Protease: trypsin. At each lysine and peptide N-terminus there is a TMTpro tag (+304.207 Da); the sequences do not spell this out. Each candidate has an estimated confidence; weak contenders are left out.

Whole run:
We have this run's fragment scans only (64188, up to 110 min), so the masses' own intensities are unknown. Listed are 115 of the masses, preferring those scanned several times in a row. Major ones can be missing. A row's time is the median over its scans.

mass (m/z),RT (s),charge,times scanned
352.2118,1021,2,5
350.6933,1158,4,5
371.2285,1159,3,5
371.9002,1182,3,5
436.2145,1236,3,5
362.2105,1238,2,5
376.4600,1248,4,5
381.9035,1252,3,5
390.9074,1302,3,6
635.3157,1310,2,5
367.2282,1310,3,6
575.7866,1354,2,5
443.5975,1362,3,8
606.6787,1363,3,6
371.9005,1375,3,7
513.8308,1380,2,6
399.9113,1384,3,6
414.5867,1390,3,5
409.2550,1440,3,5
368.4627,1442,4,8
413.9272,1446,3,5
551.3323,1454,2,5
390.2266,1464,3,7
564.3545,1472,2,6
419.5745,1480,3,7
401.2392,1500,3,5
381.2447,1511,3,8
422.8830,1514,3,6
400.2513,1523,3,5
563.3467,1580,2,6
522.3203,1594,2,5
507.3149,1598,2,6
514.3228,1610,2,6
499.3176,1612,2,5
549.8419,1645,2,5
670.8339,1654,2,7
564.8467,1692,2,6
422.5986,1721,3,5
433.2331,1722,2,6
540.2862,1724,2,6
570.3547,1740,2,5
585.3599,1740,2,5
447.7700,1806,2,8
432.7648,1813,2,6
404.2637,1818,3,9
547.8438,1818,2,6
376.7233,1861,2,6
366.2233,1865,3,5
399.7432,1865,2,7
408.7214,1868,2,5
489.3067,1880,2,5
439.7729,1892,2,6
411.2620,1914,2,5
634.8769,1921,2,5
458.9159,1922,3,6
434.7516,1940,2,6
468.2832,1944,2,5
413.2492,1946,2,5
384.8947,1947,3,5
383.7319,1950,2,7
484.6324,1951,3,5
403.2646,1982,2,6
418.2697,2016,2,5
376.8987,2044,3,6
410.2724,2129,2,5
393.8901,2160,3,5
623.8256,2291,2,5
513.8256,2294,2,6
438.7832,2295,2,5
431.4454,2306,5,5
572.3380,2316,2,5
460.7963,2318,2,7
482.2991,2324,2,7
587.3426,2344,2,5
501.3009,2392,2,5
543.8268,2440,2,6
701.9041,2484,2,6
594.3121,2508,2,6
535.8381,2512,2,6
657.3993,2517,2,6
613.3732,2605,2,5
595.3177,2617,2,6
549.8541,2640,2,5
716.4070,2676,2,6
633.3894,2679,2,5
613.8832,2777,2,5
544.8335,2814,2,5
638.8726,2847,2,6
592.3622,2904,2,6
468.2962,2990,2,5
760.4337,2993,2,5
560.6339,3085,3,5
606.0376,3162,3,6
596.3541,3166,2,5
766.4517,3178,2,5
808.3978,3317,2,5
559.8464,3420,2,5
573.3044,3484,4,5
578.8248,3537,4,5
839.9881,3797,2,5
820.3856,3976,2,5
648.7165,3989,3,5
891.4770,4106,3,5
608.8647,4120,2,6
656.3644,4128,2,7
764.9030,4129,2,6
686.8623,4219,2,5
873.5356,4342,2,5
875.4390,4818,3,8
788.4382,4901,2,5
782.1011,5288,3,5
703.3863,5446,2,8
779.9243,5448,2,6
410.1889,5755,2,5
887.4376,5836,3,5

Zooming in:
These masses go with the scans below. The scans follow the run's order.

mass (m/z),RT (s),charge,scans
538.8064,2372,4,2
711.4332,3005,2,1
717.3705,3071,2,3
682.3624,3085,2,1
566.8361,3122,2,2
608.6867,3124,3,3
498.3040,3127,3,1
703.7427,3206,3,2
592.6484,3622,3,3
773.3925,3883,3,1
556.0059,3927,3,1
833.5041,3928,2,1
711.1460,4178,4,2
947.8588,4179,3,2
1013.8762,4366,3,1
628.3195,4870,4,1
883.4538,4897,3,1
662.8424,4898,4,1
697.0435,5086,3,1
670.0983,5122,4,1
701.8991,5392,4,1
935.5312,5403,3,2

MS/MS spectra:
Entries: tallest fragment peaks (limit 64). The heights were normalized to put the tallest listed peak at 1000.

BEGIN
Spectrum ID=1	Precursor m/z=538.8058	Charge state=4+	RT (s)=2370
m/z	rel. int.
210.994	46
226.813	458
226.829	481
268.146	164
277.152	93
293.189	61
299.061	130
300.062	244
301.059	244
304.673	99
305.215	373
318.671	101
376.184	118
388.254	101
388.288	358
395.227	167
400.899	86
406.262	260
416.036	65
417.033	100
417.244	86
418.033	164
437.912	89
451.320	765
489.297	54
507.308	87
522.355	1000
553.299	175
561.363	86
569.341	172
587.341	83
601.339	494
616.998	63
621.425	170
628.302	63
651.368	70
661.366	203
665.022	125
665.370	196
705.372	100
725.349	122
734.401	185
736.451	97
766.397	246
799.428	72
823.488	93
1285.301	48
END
Annotation: 305.215 whole tag, 406.262 b1, 451.320 y1, 489.297 b2-CH4SO, 522.355 y2, 553.299 b2, 601.339 b5++, 621.425 y3, 665.370 b6++, 705.372 b4-CH4SO, 736.451 y4, 766.397 b8++, 823.488 y5
Potential peptides:
1) TM[Oxidation]TDKQSDVAK - 0.99

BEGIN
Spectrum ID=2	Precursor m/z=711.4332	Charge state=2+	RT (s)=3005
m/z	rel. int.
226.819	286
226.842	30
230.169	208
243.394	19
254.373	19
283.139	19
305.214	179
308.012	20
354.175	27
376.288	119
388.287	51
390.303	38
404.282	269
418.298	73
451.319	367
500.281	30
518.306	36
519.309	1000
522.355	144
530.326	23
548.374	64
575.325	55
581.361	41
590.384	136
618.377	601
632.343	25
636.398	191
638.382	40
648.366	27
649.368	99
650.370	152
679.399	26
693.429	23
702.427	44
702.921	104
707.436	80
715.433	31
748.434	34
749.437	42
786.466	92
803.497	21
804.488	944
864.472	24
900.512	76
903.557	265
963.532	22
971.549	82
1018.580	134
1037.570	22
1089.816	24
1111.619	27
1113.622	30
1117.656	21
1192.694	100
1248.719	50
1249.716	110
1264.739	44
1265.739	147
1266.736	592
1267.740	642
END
Annotation: 283.139 int(PAN), 305.214 whole tag, 354.175 int(PANA), 376.288 a1, 404.282 b1, 451.319 y1, 519.309 b2, 522.355 y2, 590.384 a3, 618.377 b3, 636.398 y3, 702.427 precursor-H2O++, 702.921 precursor-NH3++, 707.436 y4, 715.433 b4, 786.466 b5, 804.488 y5, 900.512 b6, 903.557 y6, 971.549 b7, 1018.580 y7
Potential peptides:
1) VDVPANAK - 0.99

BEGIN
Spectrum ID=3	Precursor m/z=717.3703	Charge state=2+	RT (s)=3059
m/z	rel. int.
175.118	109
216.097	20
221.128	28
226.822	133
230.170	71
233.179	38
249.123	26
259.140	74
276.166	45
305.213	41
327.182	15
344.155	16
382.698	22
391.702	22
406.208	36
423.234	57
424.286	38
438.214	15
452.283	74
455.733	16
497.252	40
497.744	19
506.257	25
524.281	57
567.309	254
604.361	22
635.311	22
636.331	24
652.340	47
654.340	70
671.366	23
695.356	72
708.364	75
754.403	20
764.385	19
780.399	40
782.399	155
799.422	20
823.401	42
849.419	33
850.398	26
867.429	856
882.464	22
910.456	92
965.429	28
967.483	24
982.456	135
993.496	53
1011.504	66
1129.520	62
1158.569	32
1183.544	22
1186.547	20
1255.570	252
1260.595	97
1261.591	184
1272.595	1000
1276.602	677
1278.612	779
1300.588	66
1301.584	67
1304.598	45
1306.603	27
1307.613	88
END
Annotation: 175.118 y1, 259.140 y2-NH3, 276.166 y2, 305.213 whole tag, 344.155 int(SQQ), 406.208 y3-NH3, 423.234 y3, 424.286 a1, 452.283 b1, 524.281 y4, 567.309 b2, 635.311 y5-NH3, 636.331 b3-H2O, 652.340 y5, 654.340 b3, 708.364 precursor-H2O++, 754.403 a4, 764.385 b4-H2O, 780.399 y6, 782.399 b4, 849.419 y7-H2O, 850.398 y7-NH3, 867.429 y7, 882.464 a5, 910.456 b5, 965.429 y8-NH3, 982.456 y8, 993.496 b6-H2O, 1011.504 b6, 1158.569 b7
Potential peptides:
1) FDSQQTFTR - 0.99

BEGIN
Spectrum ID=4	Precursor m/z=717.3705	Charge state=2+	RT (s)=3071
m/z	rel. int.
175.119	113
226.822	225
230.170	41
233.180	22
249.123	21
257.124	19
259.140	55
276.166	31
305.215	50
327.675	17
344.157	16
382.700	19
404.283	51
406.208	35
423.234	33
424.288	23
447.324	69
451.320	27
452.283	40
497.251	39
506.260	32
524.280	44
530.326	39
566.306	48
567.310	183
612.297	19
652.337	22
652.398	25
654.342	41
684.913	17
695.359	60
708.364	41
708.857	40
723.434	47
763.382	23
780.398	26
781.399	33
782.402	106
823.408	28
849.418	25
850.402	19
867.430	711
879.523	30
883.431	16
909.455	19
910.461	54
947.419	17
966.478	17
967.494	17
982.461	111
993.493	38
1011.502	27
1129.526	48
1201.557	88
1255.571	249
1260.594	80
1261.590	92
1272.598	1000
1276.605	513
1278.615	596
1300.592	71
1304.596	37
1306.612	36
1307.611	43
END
The same precursor as scan 3 and at about the same time. The peaks in common include scan 3's y1, y2, y3, y4, y5, y6, y7 and y8.
Annotation: 175.119 y1, 259.140 y2-NH3, 276.166 y2, 305.215 whole tag, 344.157 int(SQQ), 406.208 y3-NH3, 423.234 y3, 424.288 a1, 452.283 b1, 524.280 y4, 567.310 b2, 652.337 y5, 654.342 b3, 708.364 precursor-H2O++, 708.857 precursor-NH3++, 763.382 y6-NH3, 780.398 y6, 782.402 b4, 849.418 y7-H2O, 850.402 y7-NH3, 867.430 y7, 910.461 b5, 982.461 y8, 993.493 b6-H2O, 1011.502 b6
Potential peptides:
1) FDSQQTFTR - 0.99

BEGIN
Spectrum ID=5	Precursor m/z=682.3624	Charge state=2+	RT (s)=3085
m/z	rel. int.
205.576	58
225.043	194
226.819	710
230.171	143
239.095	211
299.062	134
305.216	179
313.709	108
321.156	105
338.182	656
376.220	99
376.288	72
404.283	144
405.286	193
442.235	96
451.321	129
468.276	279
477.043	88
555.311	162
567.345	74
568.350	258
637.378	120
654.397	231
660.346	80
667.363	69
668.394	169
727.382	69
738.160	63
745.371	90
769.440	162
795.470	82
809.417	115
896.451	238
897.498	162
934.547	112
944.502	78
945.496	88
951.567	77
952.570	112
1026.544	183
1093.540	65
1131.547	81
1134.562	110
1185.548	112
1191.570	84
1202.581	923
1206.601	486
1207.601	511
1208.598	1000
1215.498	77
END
Annotation: 305.216 whole tag, 321.156 y2-NH3, 338.182 y2, 468.276 b1, 555.311 b2, 668.394 b3, 769.440 b4, 809.417 y7, 896.451 y8, 897.498 b6, 1026.544 b7
Potential peptides:
1) YSITAGEYR - 0.99

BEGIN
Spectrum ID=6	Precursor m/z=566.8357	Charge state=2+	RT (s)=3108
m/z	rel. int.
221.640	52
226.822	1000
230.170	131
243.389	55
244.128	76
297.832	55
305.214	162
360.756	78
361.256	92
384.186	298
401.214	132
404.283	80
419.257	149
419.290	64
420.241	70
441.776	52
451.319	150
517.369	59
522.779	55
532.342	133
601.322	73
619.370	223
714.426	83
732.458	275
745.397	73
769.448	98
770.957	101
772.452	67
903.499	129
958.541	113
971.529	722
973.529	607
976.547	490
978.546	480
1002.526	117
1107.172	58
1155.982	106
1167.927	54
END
Annotation: 305.214 whole tag, 384.186 y3-NH3, 401.214 y3, 419.257 b1, 532.342 b2, 601.322 y5, 619.370 b3, 714.426 y6, 732.458 b4, 958.541 b6
Potential peptides:
1) NLSLPER - 0.65

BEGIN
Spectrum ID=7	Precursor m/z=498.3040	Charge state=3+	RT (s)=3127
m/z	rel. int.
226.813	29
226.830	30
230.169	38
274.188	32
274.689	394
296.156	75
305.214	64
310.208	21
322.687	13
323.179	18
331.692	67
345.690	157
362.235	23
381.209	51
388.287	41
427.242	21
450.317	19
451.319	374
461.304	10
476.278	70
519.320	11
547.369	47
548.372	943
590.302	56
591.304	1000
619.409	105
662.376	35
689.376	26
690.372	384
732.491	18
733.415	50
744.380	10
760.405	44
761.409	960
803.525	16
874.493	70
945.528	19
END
Annotation: 274.689 y2++, 305.214 whole tag, 310.208 y3++, 362.235 b1, 451.319 y1, 476.278 b2, 548.372 y2, 591.304 b3, 619.409 y3, 662.376 a4, 690.372 b4, 732.491 y4, 733.415 a5, 744.380 b5-NH3, 761.409 b5, 803.525 y5, 874.493 b6, 945.528 b7
Potential peptides:
1) GNDVALAPK - 0.99

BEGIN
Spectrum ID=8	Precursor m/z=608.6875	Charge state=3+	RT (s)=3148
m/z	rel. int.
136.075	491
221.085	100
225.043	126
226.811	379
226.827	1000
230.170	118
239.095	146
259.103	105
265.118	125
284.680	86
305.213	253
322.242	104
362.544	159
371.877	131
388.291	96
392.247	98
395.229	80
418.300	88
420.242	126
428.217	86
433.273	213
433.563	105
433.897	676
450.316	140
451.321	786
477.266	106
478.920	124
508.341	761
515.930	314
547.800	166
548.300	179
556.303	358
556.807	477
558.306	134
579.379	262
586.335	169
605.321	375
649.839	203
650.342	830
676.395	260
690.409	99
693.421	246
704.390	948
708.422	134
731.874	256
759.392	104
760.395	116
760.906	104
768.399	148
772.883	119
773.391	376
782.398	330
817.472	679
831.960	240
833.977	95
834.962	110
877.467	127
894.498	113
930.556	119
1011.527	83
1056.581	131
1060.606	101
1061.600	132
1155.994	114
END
Annotation: 259.103 int(SNG), 305.213 whole tag, 433.273 b1, 451.321 y1, 508.341 y2, 548.300 b2, 605.321 b3, 676.395 y4-NH3, 693.421 y4, 704.390 b4, 817.472 b5, 877.467 y6-NH3, 894.498 y6, 930.556 b6
Potential peptides:
1) QN[Deamidated]GVLISNGQGK - 0.99

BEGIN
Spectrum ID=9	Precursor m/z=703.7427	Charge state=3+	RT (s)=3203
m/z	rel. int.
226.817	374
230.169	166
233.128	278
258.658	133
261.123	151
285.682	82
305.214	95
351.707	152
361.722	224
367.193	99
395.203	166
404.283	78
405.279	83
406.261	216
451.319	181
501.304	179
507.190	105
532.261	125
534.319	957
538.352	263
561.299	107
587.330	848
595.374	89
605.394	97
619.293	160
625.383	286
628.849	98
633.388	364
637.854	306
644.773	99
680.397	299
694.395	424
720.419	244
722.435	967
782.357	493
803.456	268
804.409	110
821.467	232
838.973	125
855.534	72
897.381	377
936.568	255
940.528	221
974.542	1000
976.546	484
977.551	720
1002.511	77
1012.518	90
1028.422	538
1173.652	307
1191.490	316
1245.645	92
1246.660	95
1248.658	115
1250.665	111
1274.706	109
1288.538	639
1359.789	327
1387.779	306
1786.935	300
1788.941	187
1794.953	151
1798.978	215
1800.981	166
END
Annotation: 305.214 whole tag, 361.722 y4++, 405.279 a1, 451.319 y1, 501.304 b6++, 538.352 y2, 587.330 b8++, 625.383 y3, 628.849 b9-H2O++, 637.854 b9++, 694.395 b10++, 722.435 y4, 803.456 y12++, 838.973 y13++, 855.534 b5-NH3, 936.568 y6, 1173.652 b8, 1274.706 b9, 1359.789 a10, 1387.779 b10
Potential peptides:
1) QAIRVEGDTLPSSK - 0.99
Apparently also in the isolation window: TQVSTPYMDYSHGYR [z=3] - 395.203 y3, 532.261 y4, 534.319 b2, 619.293 y5, 633.388 b3, 720.419 b4, 782.357 y6, 821.467 b5, 897.381 y7, 1028.422 y8, 1191.490 y9, 1288.538 y10

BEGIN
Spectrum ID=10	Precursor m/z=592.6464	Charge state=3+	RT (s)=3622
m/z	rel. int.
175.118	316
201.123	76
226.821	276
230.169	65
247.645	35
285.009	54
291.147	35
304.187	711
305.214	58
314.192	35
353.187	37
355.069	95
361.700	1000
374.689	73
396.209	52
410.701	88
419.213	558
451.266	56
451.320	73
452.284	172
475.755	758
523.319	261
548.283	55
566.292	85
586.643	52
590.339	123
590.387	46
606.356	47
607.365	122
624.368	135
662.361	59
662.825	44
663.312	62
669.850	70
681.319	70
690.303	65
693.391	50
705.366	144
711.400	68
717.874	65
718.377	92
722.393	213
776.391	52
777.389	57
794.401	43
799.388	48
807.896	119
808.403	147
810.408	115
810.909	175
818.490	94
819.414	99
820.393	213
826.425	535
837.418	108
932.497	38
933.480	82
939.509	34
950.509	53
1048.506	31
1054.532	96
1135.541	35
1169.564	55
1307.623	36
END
Annotation: 175.118 y1, 247.645 y3++, 304.187 y4++, 305.214 whole tag, 314.192 y2-NH3, 353.187 y5-NH3++, 361.700 y5++, 410.701 y6-NH3++, 419.213 y6++, 452.284 b1, 475.755 y7++, 523.319 b2, 548.283 int(DLYR), 586.643 precursor-H2O+++, 590.339 y4-NH3, 606.356 b3-H2O, 607.365 y4, 624.368 b3, 662.825 y11++, 693.391 b4-H2O, 705.366 y5-NH3, 711.400 b4, 722.393 y5, 819.414 y6-H2O, 820.393 y6-NH3, 826.425 b5, 837.418 y6, 932.497 y7-H2O, 933.480 y7-NH3, 939.509 b6, 950.509 y7, 1048.506 y8-NH3, 1054.532 b7, 1135.541 y9-NH3, 1169.564 b8, 1307.623 y11-NH3
Potential peptides:
1) FATSDLN[Deamidated]DLYRR - 0.99

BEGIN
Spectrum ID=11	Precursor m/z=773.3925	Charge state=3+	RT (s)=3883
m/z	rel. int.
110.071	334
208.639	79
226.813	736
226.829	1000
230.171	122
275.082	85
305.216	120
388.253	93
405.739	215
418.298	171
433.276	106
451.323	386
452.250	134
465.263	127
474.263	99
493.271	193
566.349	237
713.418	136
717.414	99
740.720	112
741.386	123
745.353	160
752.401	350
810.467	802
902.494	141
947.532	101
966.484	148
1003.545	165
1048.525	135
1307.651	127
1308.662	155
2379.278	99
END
Annotation: 110.071 immonium H, 305.216 whole tag, 405.739 y4++, 451.323 y1, 452.250 b1, 465.263 y5-H2O++, 474.263 y5++, 566.349 y2, 713.418 y3, 810.467 y4, 902.494 b7-CH4SO, 947.532 y5, 966.484 b7, 1307.651 b10-CH4SO, 1308.662 b10-CH4SO iso1
Potential peptides:
1) M[Oxidation]LGTAGDFEEHPFDK - 0.99

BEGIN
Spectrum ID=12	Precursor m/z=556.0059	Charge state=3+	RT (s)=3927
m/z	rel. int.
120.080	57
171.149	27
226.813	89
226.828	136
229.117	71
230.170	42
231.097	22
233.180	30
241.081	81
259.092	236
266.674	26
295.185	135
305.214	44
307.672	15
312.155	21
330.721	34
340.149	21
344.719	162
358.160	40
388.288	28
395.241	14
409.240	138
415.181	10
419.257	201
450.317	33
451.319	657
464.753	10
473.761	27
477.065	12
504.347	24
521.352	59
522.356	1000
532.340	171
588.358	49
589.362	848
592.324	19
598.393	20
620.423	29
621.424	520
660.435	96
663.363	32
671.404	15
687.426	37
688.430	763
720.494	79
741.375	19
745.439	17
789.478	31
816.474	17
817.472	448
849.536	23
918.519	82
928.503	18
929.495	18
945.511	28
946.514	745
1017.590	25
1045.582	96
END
Annotation: 229.117 int(VE), 231.097 int(EE-CO), 241.081 int(EE-H2O), 259.092 int(EE), 305.214 whole tag, 340.149 int(VEE-H2O), 358.160 int(VEE), 415.181 int(GVEE), 419.257 b1, 451.319 y1, 504.347 a2, 522.356 y2, 532.340 b2, 589.362 b3, 621.424 y3, 660.435 a4, 671.404 b4-NH3, 688.430 b4, 720.494 y4, 789.478 a5, 817.472 b5, 849.536 y5, 918.519 a6, 928.503 b6-H2O, 929.495 b6-NH3, 946.514 b6, 1017.590 a7, 1045.582 b7
Potential peptides:
1) NLGVEEVVAK - 0.99

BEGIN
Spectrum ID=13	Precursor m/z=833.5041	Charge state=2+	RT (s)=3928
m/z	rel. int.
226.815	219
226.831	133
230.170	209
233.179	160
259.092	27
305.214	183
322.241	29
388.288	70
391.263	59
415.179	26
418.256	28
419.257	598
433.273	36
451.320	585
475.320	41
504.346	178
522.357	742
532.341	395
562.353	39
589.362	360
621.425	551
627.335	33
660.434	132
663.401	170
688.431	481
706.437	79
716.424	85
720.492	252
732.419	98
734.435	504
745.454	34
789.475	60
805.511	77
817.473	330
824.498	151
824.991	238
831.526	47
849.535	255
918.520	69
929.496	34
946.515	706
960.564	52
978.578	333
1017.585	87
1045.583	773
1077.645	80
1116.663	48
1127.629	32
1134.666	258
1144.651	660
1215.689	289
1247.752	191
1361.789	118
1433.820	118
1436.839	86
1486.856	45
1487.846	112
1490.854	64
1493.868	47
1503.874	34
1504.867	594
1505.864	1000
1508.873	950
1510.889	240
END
Same neutral mass as scan 12, at another charge and at about the same time. The peaks in common include that scan's b5, b6, b7, y1, y2, y3, y4 and y5.
Annotation: 259.092 int(EE), 305.214 whole tag, 391.263 a1, 415.179 int(GVEE), 419.257 b1, 451.320 y1, 504.346 a2, 522.357 y2, 532.341 b2, 589.362 b3, 621.425 y3, 660.434 a4, 688.431 b4, 720.492 y4, 789.475 a5, 817.473 b5, 824.498 precursor-H2O++, 824.991 precursor-NH3++, 831.526 y5-H2O, 849.535 y5, 918.520 a6, 929.496 b6-NH3, 946.515 b6, 960.564 y6-H2O, 978.578 y6, 1017.585 a7, 1045.583 b7, 1077.645 y7, 1116.663 y8-H2O, 1127.629 b8-NH3, 1134.666 y8, 1144.651 b8, 1215.689 b9, 1247.752 y9
Potential peptides:
1) NLGVEEVVAK - 0.99

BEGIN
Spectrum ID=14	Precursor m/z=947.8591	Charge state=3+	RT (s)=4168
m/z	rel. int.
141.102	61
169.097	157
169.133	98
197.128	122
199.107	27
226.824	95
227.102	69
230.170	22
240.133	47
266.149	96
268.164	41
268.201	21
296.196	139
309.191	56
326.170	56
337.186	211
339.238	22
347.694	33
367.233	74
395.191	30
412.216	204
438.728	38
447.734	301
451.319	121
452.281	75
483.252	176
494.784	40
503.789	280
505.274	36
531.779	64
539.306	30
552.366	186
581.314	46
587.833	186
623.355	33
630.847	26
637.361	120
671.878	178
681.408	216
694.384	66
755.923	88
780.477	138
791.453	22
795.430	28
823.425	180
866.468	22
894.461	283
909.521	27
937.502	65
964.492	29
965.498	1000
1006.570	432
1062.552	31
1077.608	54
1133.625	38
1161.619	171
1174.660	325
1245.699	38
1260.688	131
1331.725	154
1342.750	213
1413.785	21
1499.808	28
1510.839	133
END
Annotation: 141.102 int(AP-CO), 169.097 int(AP), 169.133 int(PV-CO), 197.128 int(PV), 199.107 int(PE-CO), 227.102 int(PE), 240.133 int(AAP), 266.149 int(PAP), 268.164 int(APV), 296.196 int(PVV), 326.170 int(PEV), 337.186 int(APAP), 367.233 int(APVV), 395.191 int(PAPE), 451.319 y1, 452.281 b1, 494.784 y6-H2O++, 503.789 y6++, 505.274 int(PAPAPA), 539.306 y7++, 552.366 y2, 587.833 y8++, 623.355 y9++, 637.361 b3, 671.878 y10++, 681.408 y3, 694.384 b4, 755.923 y12++, 780.477 y4, 795.430 a5, 823.425 b5, 866.468 a6, 894.461 b6, 909.521 y5, 937.502 a7, 965.498 b7, 1006.570 y6, 1062.552 b8, 1077.608 y7, 1133.625 a9, 1161.619 b9, 1174.660 y8, 1245.699 y9, 1260.688 b10, 1331.725 b11, 1342.750 y10, 1413.785 y11, 1499.808 b13, 1510.839 y12
Potential peptides:
1) FGQGEAAPVVAPAPAPAPEVQ[Deamidated]TK - 0.99

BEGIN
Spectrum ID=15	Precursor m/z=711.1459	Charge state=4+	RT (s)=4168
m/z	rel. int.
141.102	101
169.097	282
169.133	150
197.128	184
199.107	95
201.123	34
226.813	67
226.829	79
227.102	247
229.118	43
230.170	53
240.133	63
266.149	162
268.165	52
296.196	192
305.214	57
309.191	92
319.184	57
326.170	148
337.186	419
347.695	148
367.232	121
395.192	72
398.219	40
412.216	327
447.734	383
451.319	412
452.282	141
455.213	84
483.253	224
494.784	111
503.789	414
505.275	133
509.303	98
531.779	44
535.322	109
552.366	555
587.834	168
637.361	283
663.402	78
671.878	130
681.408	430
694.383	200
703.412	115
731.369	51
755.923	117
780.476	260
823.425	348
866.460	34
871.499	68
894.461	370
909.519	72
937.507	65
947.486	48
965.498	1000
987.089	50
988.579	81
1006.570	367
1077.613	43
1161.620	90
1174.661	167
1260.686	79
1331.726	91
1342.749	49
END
Same neutral mass as scan 14, at another charge and at about the same time. Shared peaks include scan 14's y6, y6++, y7, y8, y8++, y10, y10++ and y12++.
Annotation: 141.102 int(AP-CO), 169.097 int(AP), 169.133 int(PV-CO), 197.128 int(PV), 199.107 int(PE-CO), 201.123 int(EV-CO), 227.102 int(PE), 229.118 int(EV), 240.133 int(AAP), 266.149 int(PAP), 268.165 int(APV), 296.196 int(PVV), 305.214 whole tag, 326.170 int(PEV), 337.186 int(APAP), 367.232 int(APVV), 395.192 int(PAPE), 451.319 y1, 452.282 b1, 455.213 int(PEVQ[Deamidated]), 494.784 y6-H2O++, 503.789 y6++, 505.275 int(PAPAPA), 509.303 b2, 535.322 int(PVVAPA), 552.366 y2, 587.834 y8++, 637.361 b3, 663.402 y3-H2O, 671.878 y10++, 681.408 y3, 694.383 b4, 755.923 y12++, 780.476 y4, 823.425 b5, 894.461 b6, 909.519 y5, 937.507 a7, 947.486 b7-H2O, 965.498 b7, 1006.570 y6, 1077.613 y7, 1161.620 b9, 1174.661 y8, 1260.686 b10, 1331.726 b11, 1342.749 y10
Potential peptides:
1) FGQGEAAPVVAPAPAPAPEVQ[Deamidated]TK - 0.99

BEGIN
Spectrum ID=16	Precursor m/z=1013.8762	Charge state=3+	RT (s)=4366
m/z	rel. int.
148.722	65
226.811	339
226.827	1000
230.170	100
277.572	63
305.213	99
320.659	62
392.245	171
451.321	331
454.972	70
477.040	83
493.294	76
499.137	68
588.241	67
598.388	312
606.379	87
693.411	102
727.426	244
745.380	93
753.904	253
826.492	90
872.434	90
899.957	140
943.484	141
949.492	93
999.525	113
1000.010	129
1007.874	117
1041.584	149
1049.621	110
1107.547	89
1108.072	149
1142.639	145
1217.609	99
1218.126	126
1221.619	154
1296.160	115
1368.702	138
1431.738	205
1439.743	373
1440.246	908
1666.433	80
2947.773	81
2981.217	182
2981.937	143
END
Annotation: 305.213 whole tag, 392.245 b1, 451.321 y1, 493.294 b2, 598.388 y2, 606.379 b3, 693.411 b4, 727.426 y3, 745.380 b12-NH3++, 753.904 b12++, 826.492 y4, 899.957 b14++, 949.492 b15++, 1000.010 b16++, 1007.874 precursor-H2O+++, 1041.584 y7, 1049.621 b8, 1107.547 b19++, 1142.639 y8, 1217.609 y20++, 1221.619 b21++
Potential peptides:
1) STLSATLAGREDYEVTGGTVEFK - 0.99

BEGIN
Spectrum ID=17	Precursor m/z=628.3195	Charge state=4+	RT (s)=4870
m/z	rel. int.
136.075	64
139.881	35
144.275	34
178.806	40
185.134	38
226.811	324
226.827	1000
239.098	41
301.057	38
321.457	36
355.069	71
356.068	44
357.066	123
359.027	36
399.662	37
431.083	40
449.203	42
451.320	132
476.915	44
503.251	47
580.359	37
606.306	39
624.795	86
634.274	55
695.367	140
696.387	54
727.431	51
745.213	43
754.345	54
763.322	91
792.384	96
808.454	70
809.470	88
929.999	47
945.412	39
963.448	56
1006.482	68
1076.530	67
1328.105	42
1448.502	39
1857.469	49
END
Annotation: 136.075 immonium Y, 451.320 y1, 503.251 b6++, 580.359 y2, 624.795 b8++, 727.431 y3, 754.345 b10++
Potential peptides:
1) TDHSIM[Oxidation]QDMQYIFEK - 0.90

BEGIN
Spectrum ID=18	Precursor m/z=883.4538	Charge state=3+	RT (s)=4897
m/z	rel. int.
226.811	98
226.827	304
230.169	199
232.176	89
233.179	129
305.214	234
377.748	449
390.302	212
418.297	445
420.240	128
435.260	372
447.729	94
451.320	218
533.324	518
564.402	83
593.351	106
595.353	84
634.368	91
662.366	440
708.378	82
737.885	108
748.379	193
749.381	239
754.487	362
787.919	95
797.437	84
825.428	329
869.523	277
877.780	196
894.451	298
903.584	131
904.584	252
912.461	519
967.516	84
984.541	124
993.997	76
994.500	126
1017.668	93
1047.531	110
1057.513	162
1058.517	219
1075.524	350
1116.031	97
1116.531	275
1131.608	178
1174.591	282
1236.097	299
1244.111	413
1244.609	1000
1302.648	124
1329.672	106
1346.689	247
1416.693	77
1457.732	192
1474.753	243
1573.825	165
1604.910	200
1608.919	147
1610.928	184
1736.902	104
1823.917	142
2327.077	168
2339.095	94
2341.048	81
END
Annotation: 305.214 whole tag, 377.748 y3++, 390.302 a1, 418.297 b1, 435.260 y4++, 533.324 b2, 634.368 a3, 662.366 b3, 737.885 y9++, 754.487 y3, 797.437 a4, 825.428 b4, 877.780 precursor-NH3+++, 894.451 b5-H2O, 912.461 b5, 967.516 y5-NH3, 984.541 y5, 993.997 y13++, 994.500 y13++ iso1, 1047.531 a6, 1057.513 b6-H2O, 1058.517 y14++, 1075.524 b6, 1116.031 y15++, 1131.608 y6, 1174.591 b7, 1302.648 b8, 1329.672 y8-NH3, 1346.689 y8, 1416.693 b9, 1457.732 y9-NH3, 1474.753 y9, 1573.825 y10, 1736.902 y11, 1823.917 y12
Potential peptides:
1) IDEYSYVQNTFDDFKR - 0.99

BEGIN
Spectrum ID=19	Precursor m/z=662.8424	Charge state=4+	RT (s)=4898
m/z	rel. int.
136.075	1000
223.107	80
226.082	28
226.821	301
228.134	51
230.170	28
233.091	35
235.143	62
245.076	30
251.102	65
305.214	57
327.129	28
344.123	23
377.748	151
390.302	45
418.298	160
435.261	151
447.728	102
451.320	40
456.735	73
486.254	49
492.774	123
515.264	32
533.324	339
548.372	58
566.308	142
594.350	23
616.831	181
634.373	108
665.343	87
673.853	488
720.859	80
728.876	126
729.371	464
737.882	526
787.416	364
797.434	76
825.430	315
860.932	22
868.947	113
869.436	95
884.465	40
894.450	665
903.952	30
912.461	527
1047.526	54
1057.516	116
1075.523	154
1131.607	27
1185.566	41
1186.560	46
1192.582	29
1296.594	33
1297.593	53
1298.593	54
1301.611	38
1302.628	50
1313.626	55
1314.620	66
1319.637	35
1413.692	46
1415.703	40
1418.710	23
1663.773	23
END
Same neutral mass as scan 18, in a different charge state and at about the same time. Shared peaks include scan 18's b2, b4, b5, b6, y3++, y4++, y6 and y9++.
Annotation: 136.075 immonium Y, 223.107 int(YS-CO), 228.134 int(VQ), 233.091 int(YS-H2O), 245.076 int(DE), 251.102 int(YS), 305.214 whole tag, 377.748 y3++, 390.302 a1, 418.298 b1, 435.261 y4++, 492.774 y5++, 533.324 b2, 566.308 y6++, 616.831 y7++, 634.373 a3, 665.343 y8-NH3++, 673.853 y8++, 728.876 y9-H2O++, 729.371 y9-NH3++, 737.882 y9++, 787.416 y10++, 797.434 a4, 825.430 b4, 868.947 y11++, 884.465 a5, 894.450 b5-H2O, 903.952 y12-NH3++, 912.461 b5, 1047.526 a6, 1057.516 b6-H2O, 1075.523 b6, 1131.607 y6
Potential peptides:
1) IDEYSYVQNTFDDFKR - 0.99

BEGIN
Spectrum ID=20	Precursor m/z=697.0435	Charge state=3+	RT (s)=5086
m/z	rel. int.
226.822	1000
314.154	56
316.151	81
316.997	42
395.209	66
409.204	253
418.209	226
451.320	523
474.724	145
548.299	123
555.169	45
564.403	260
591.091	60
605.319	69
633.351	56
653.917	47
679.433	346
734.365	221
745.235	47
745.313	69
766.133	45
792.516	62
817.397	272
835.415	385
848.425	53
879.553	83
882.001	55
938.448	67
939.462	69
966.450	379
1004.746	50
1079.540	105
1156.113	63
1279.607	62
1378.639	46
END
Annotation: 316.151 int(SLD), 451.320 y1, 548.299 b3, 564.403 y2, 605.319 b4, 679.433 y3, 734.365 b5, 792.516 y4, 817.397 b6-H2O, 835.415 b6, 879.553 y5, 966.450 b7, 1079.540 b8, 1279.607 b10-H2O
Potential peptides:
1) GADGETMLMSLDIK - 0.99

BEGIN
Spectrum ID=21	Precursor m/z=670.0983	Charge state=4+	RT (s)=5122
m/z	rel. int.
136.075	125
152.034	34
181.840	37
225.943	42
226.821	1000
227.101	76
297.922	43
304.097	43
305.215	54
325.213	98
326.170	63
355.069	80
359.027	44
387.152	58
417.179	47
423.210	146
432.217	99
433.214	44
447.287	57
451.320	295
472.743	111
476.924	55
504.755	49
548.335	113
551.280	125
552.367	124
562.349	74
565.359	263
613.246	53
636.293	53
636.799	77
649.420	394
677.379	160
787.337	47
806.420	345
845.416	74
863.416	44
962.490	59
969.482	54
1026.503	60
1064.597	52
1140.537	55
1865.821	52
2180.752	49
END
Annotation: 136.075 immonium Y, 304.097 int(DMG), 305.215 whole tag, 325.213 y3++, 326.170 int(LDP), 417.179 int(IDMG), 447.287 b2, 451.320 y1, 548.335 b3, 552.367 y2, 649.420 y3, 677.379 b4, 806.420 b5, 969.482 b6, 1026.503 b7, 1140.537 b8
Potential peptides:
1) AATEEYGNMIDMGILDPTK - 0.99

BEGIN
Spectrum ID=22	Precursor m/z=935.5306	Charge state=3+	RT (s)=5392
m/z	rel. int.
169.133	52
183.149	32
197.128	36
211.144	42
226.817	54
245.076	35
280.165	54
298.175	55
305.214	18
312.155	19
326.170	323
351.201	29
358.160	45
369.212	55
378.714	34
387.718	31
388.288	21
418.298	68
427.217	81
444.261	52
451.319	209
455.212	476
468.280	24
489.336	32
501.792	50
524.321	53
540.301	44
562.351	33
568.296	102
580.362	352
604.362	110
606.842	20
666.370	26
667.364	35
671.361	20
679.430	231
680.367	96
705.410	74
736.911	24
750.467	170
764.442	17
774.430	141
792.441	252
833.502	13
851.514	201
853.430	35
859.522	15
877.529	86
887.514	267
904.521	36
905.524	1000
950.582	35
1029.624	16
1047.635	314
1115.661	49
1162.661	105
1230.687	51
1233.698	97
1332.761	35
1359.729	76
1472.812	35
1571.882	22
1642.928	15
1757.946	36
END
Annotation: 169.133 int(PV-CO), 183.149 int(LP-CO), 197.128 int(PV), 211.144 int(LP), 245.076 int(DE), 280.165 int(SLP-H2O), 298.175 int(SLP), 305.214 whole tag, 312.155 int(DPV), 326.170 int(PLD), 358.160 int(LDE), 369.212 int(PVTA), 418.298 b1, 451.319 y1, 455.212 int(PLDE), 468.280 int(PVTAV), 489.336 b2, 524.321 y7++, 562.351 y2-H2O, 568.296 int(PLDEL), 580.362 y2, 604.362 b3, 667.364 int(PLDELV), 679.430 y3, 705.410 b4, 750.467 y4, 764.442 a5, 774.430 b5-H2O, 792.441 b5, 833.502 y5-H2O, 851.514 y5, 877.529 a6, 887.514 b6-H2O, 905.524 b6, 950.582 y6, 1029.624 y7-H2O, 1047.635 y7, 1115.661 b8, 1162.661 y8, 1230.687 b9, 1233.698 y9, 1332.761 y10, 1359.729 b10, 1472.812 b11, 1571.882 b12, 1642.928 b13, 1757.946 b14
Potential peptides:
1) IADTSLPLDELVADPVTAVEK - 0.99

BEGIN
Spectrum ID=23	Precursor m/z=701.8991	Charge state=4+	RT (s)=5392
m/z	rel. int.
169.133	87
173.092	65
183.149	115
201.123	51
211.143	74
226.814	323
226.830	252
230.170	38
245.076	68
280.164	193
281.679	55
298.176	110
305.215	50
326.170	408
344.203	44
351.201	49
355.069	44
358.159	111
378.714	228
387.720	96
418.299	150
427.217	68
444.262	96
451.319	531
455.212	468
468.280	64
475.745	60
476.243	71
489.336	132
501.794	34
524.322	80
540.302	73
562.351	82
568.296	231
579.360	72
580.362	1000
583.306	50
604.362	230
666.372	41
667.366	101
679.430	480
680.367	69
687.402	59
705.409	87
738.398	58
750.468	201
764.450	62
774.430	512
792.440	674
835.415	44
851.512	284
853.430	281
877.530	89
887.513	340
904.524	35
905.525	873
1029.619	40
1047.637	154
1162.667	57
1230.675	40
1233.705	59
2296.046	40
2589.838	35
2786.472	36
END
Same neutral mass as scan 22, at another charge and at about the same time. The peaks in common include that scan's y2, y3, y4, y5, y7, y7++, y8 and y9.
Annotation: 173.092 int(TA), 183.149 int(LP-CO), 201.123 int(SL), 211.143 int(LP), 245.076 int(DE), 280.164 int(SLP-H2O), 281.679 y2-H2O++, 298.176 int(SLP), 305.215 whole tag, 326.170 int(PLD), 358.159 int(LDE), 418.299 b1, 451.319 y1, 455.212 int(PLDE), 468.280 int(PVTAV), 489.336 b2, 524.322 y7++, 562.351 y2-H2O, 568.296 int(PLDEL), 580.362 y2, 604.362 b3, 667.366 int(PLDELV), 679.430 y3, 687.402 b4-H2O, 705.409 b4, 750.468 y4, 764.450 a5, 774.430 b5-H2O, 792.440 b5, 851.512 y5, 877.530 a6, 887.513 b6-H2O, 905.525 b6, 1029.619 y7-H2O, 1047.637 y7, 1162.667 y8, 1233.705 y9
Potential peptides:
1) IADTSLPLDELVADPVTAVEK - 0.99

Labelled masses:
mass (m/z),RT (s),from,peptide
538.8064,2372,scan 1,TM[Oxidation]TDKQSDVAK
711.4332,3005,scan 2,VDVPANAK
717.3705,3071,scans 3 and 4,FDSQQTFTR
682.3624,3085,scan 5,YSITAGEYR
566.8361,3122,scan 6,NLSLPER (uncertain)
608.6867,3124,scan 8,QN[Deamidated]GVLISNGQGK
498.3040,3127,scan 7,GNDVALAPK
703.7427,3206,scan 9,QAIRVEGDTLPSSK
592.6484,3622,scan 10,FATSDLN[Deamidated]DLYRR
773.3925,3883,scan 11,M[Oxidation]LGTAGDFEEHPFDK
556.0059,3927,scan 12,NLGVEEVVAK
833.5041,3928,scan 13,NLGVEEVVAK
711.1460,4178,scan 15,FGQGEAAPVVAPAPAPAPEVQ[Deamidated]TK
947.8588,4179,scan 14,FGQGEAAPVVAPAPAPAPEVQ[Deamidated]TK
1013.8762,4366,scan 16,STLSATLAGREDYEVTGGTVEFK
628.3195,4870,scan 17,TDHSIM[Oxidation]QDMQYIFEK
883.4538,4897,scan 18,IDEYSYVQNTFDDFKR
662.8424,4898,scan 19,IDEYSYVQNTFDDFKR
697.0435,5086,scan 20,GADGETMLMSLDIK
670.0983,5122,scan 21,AATEEYGNMIDMGILDPTK
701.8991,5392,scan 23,IADTSLPLDELVADPVTAVEK
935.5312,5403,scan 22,IADTSLPLDELVADPVTAVEK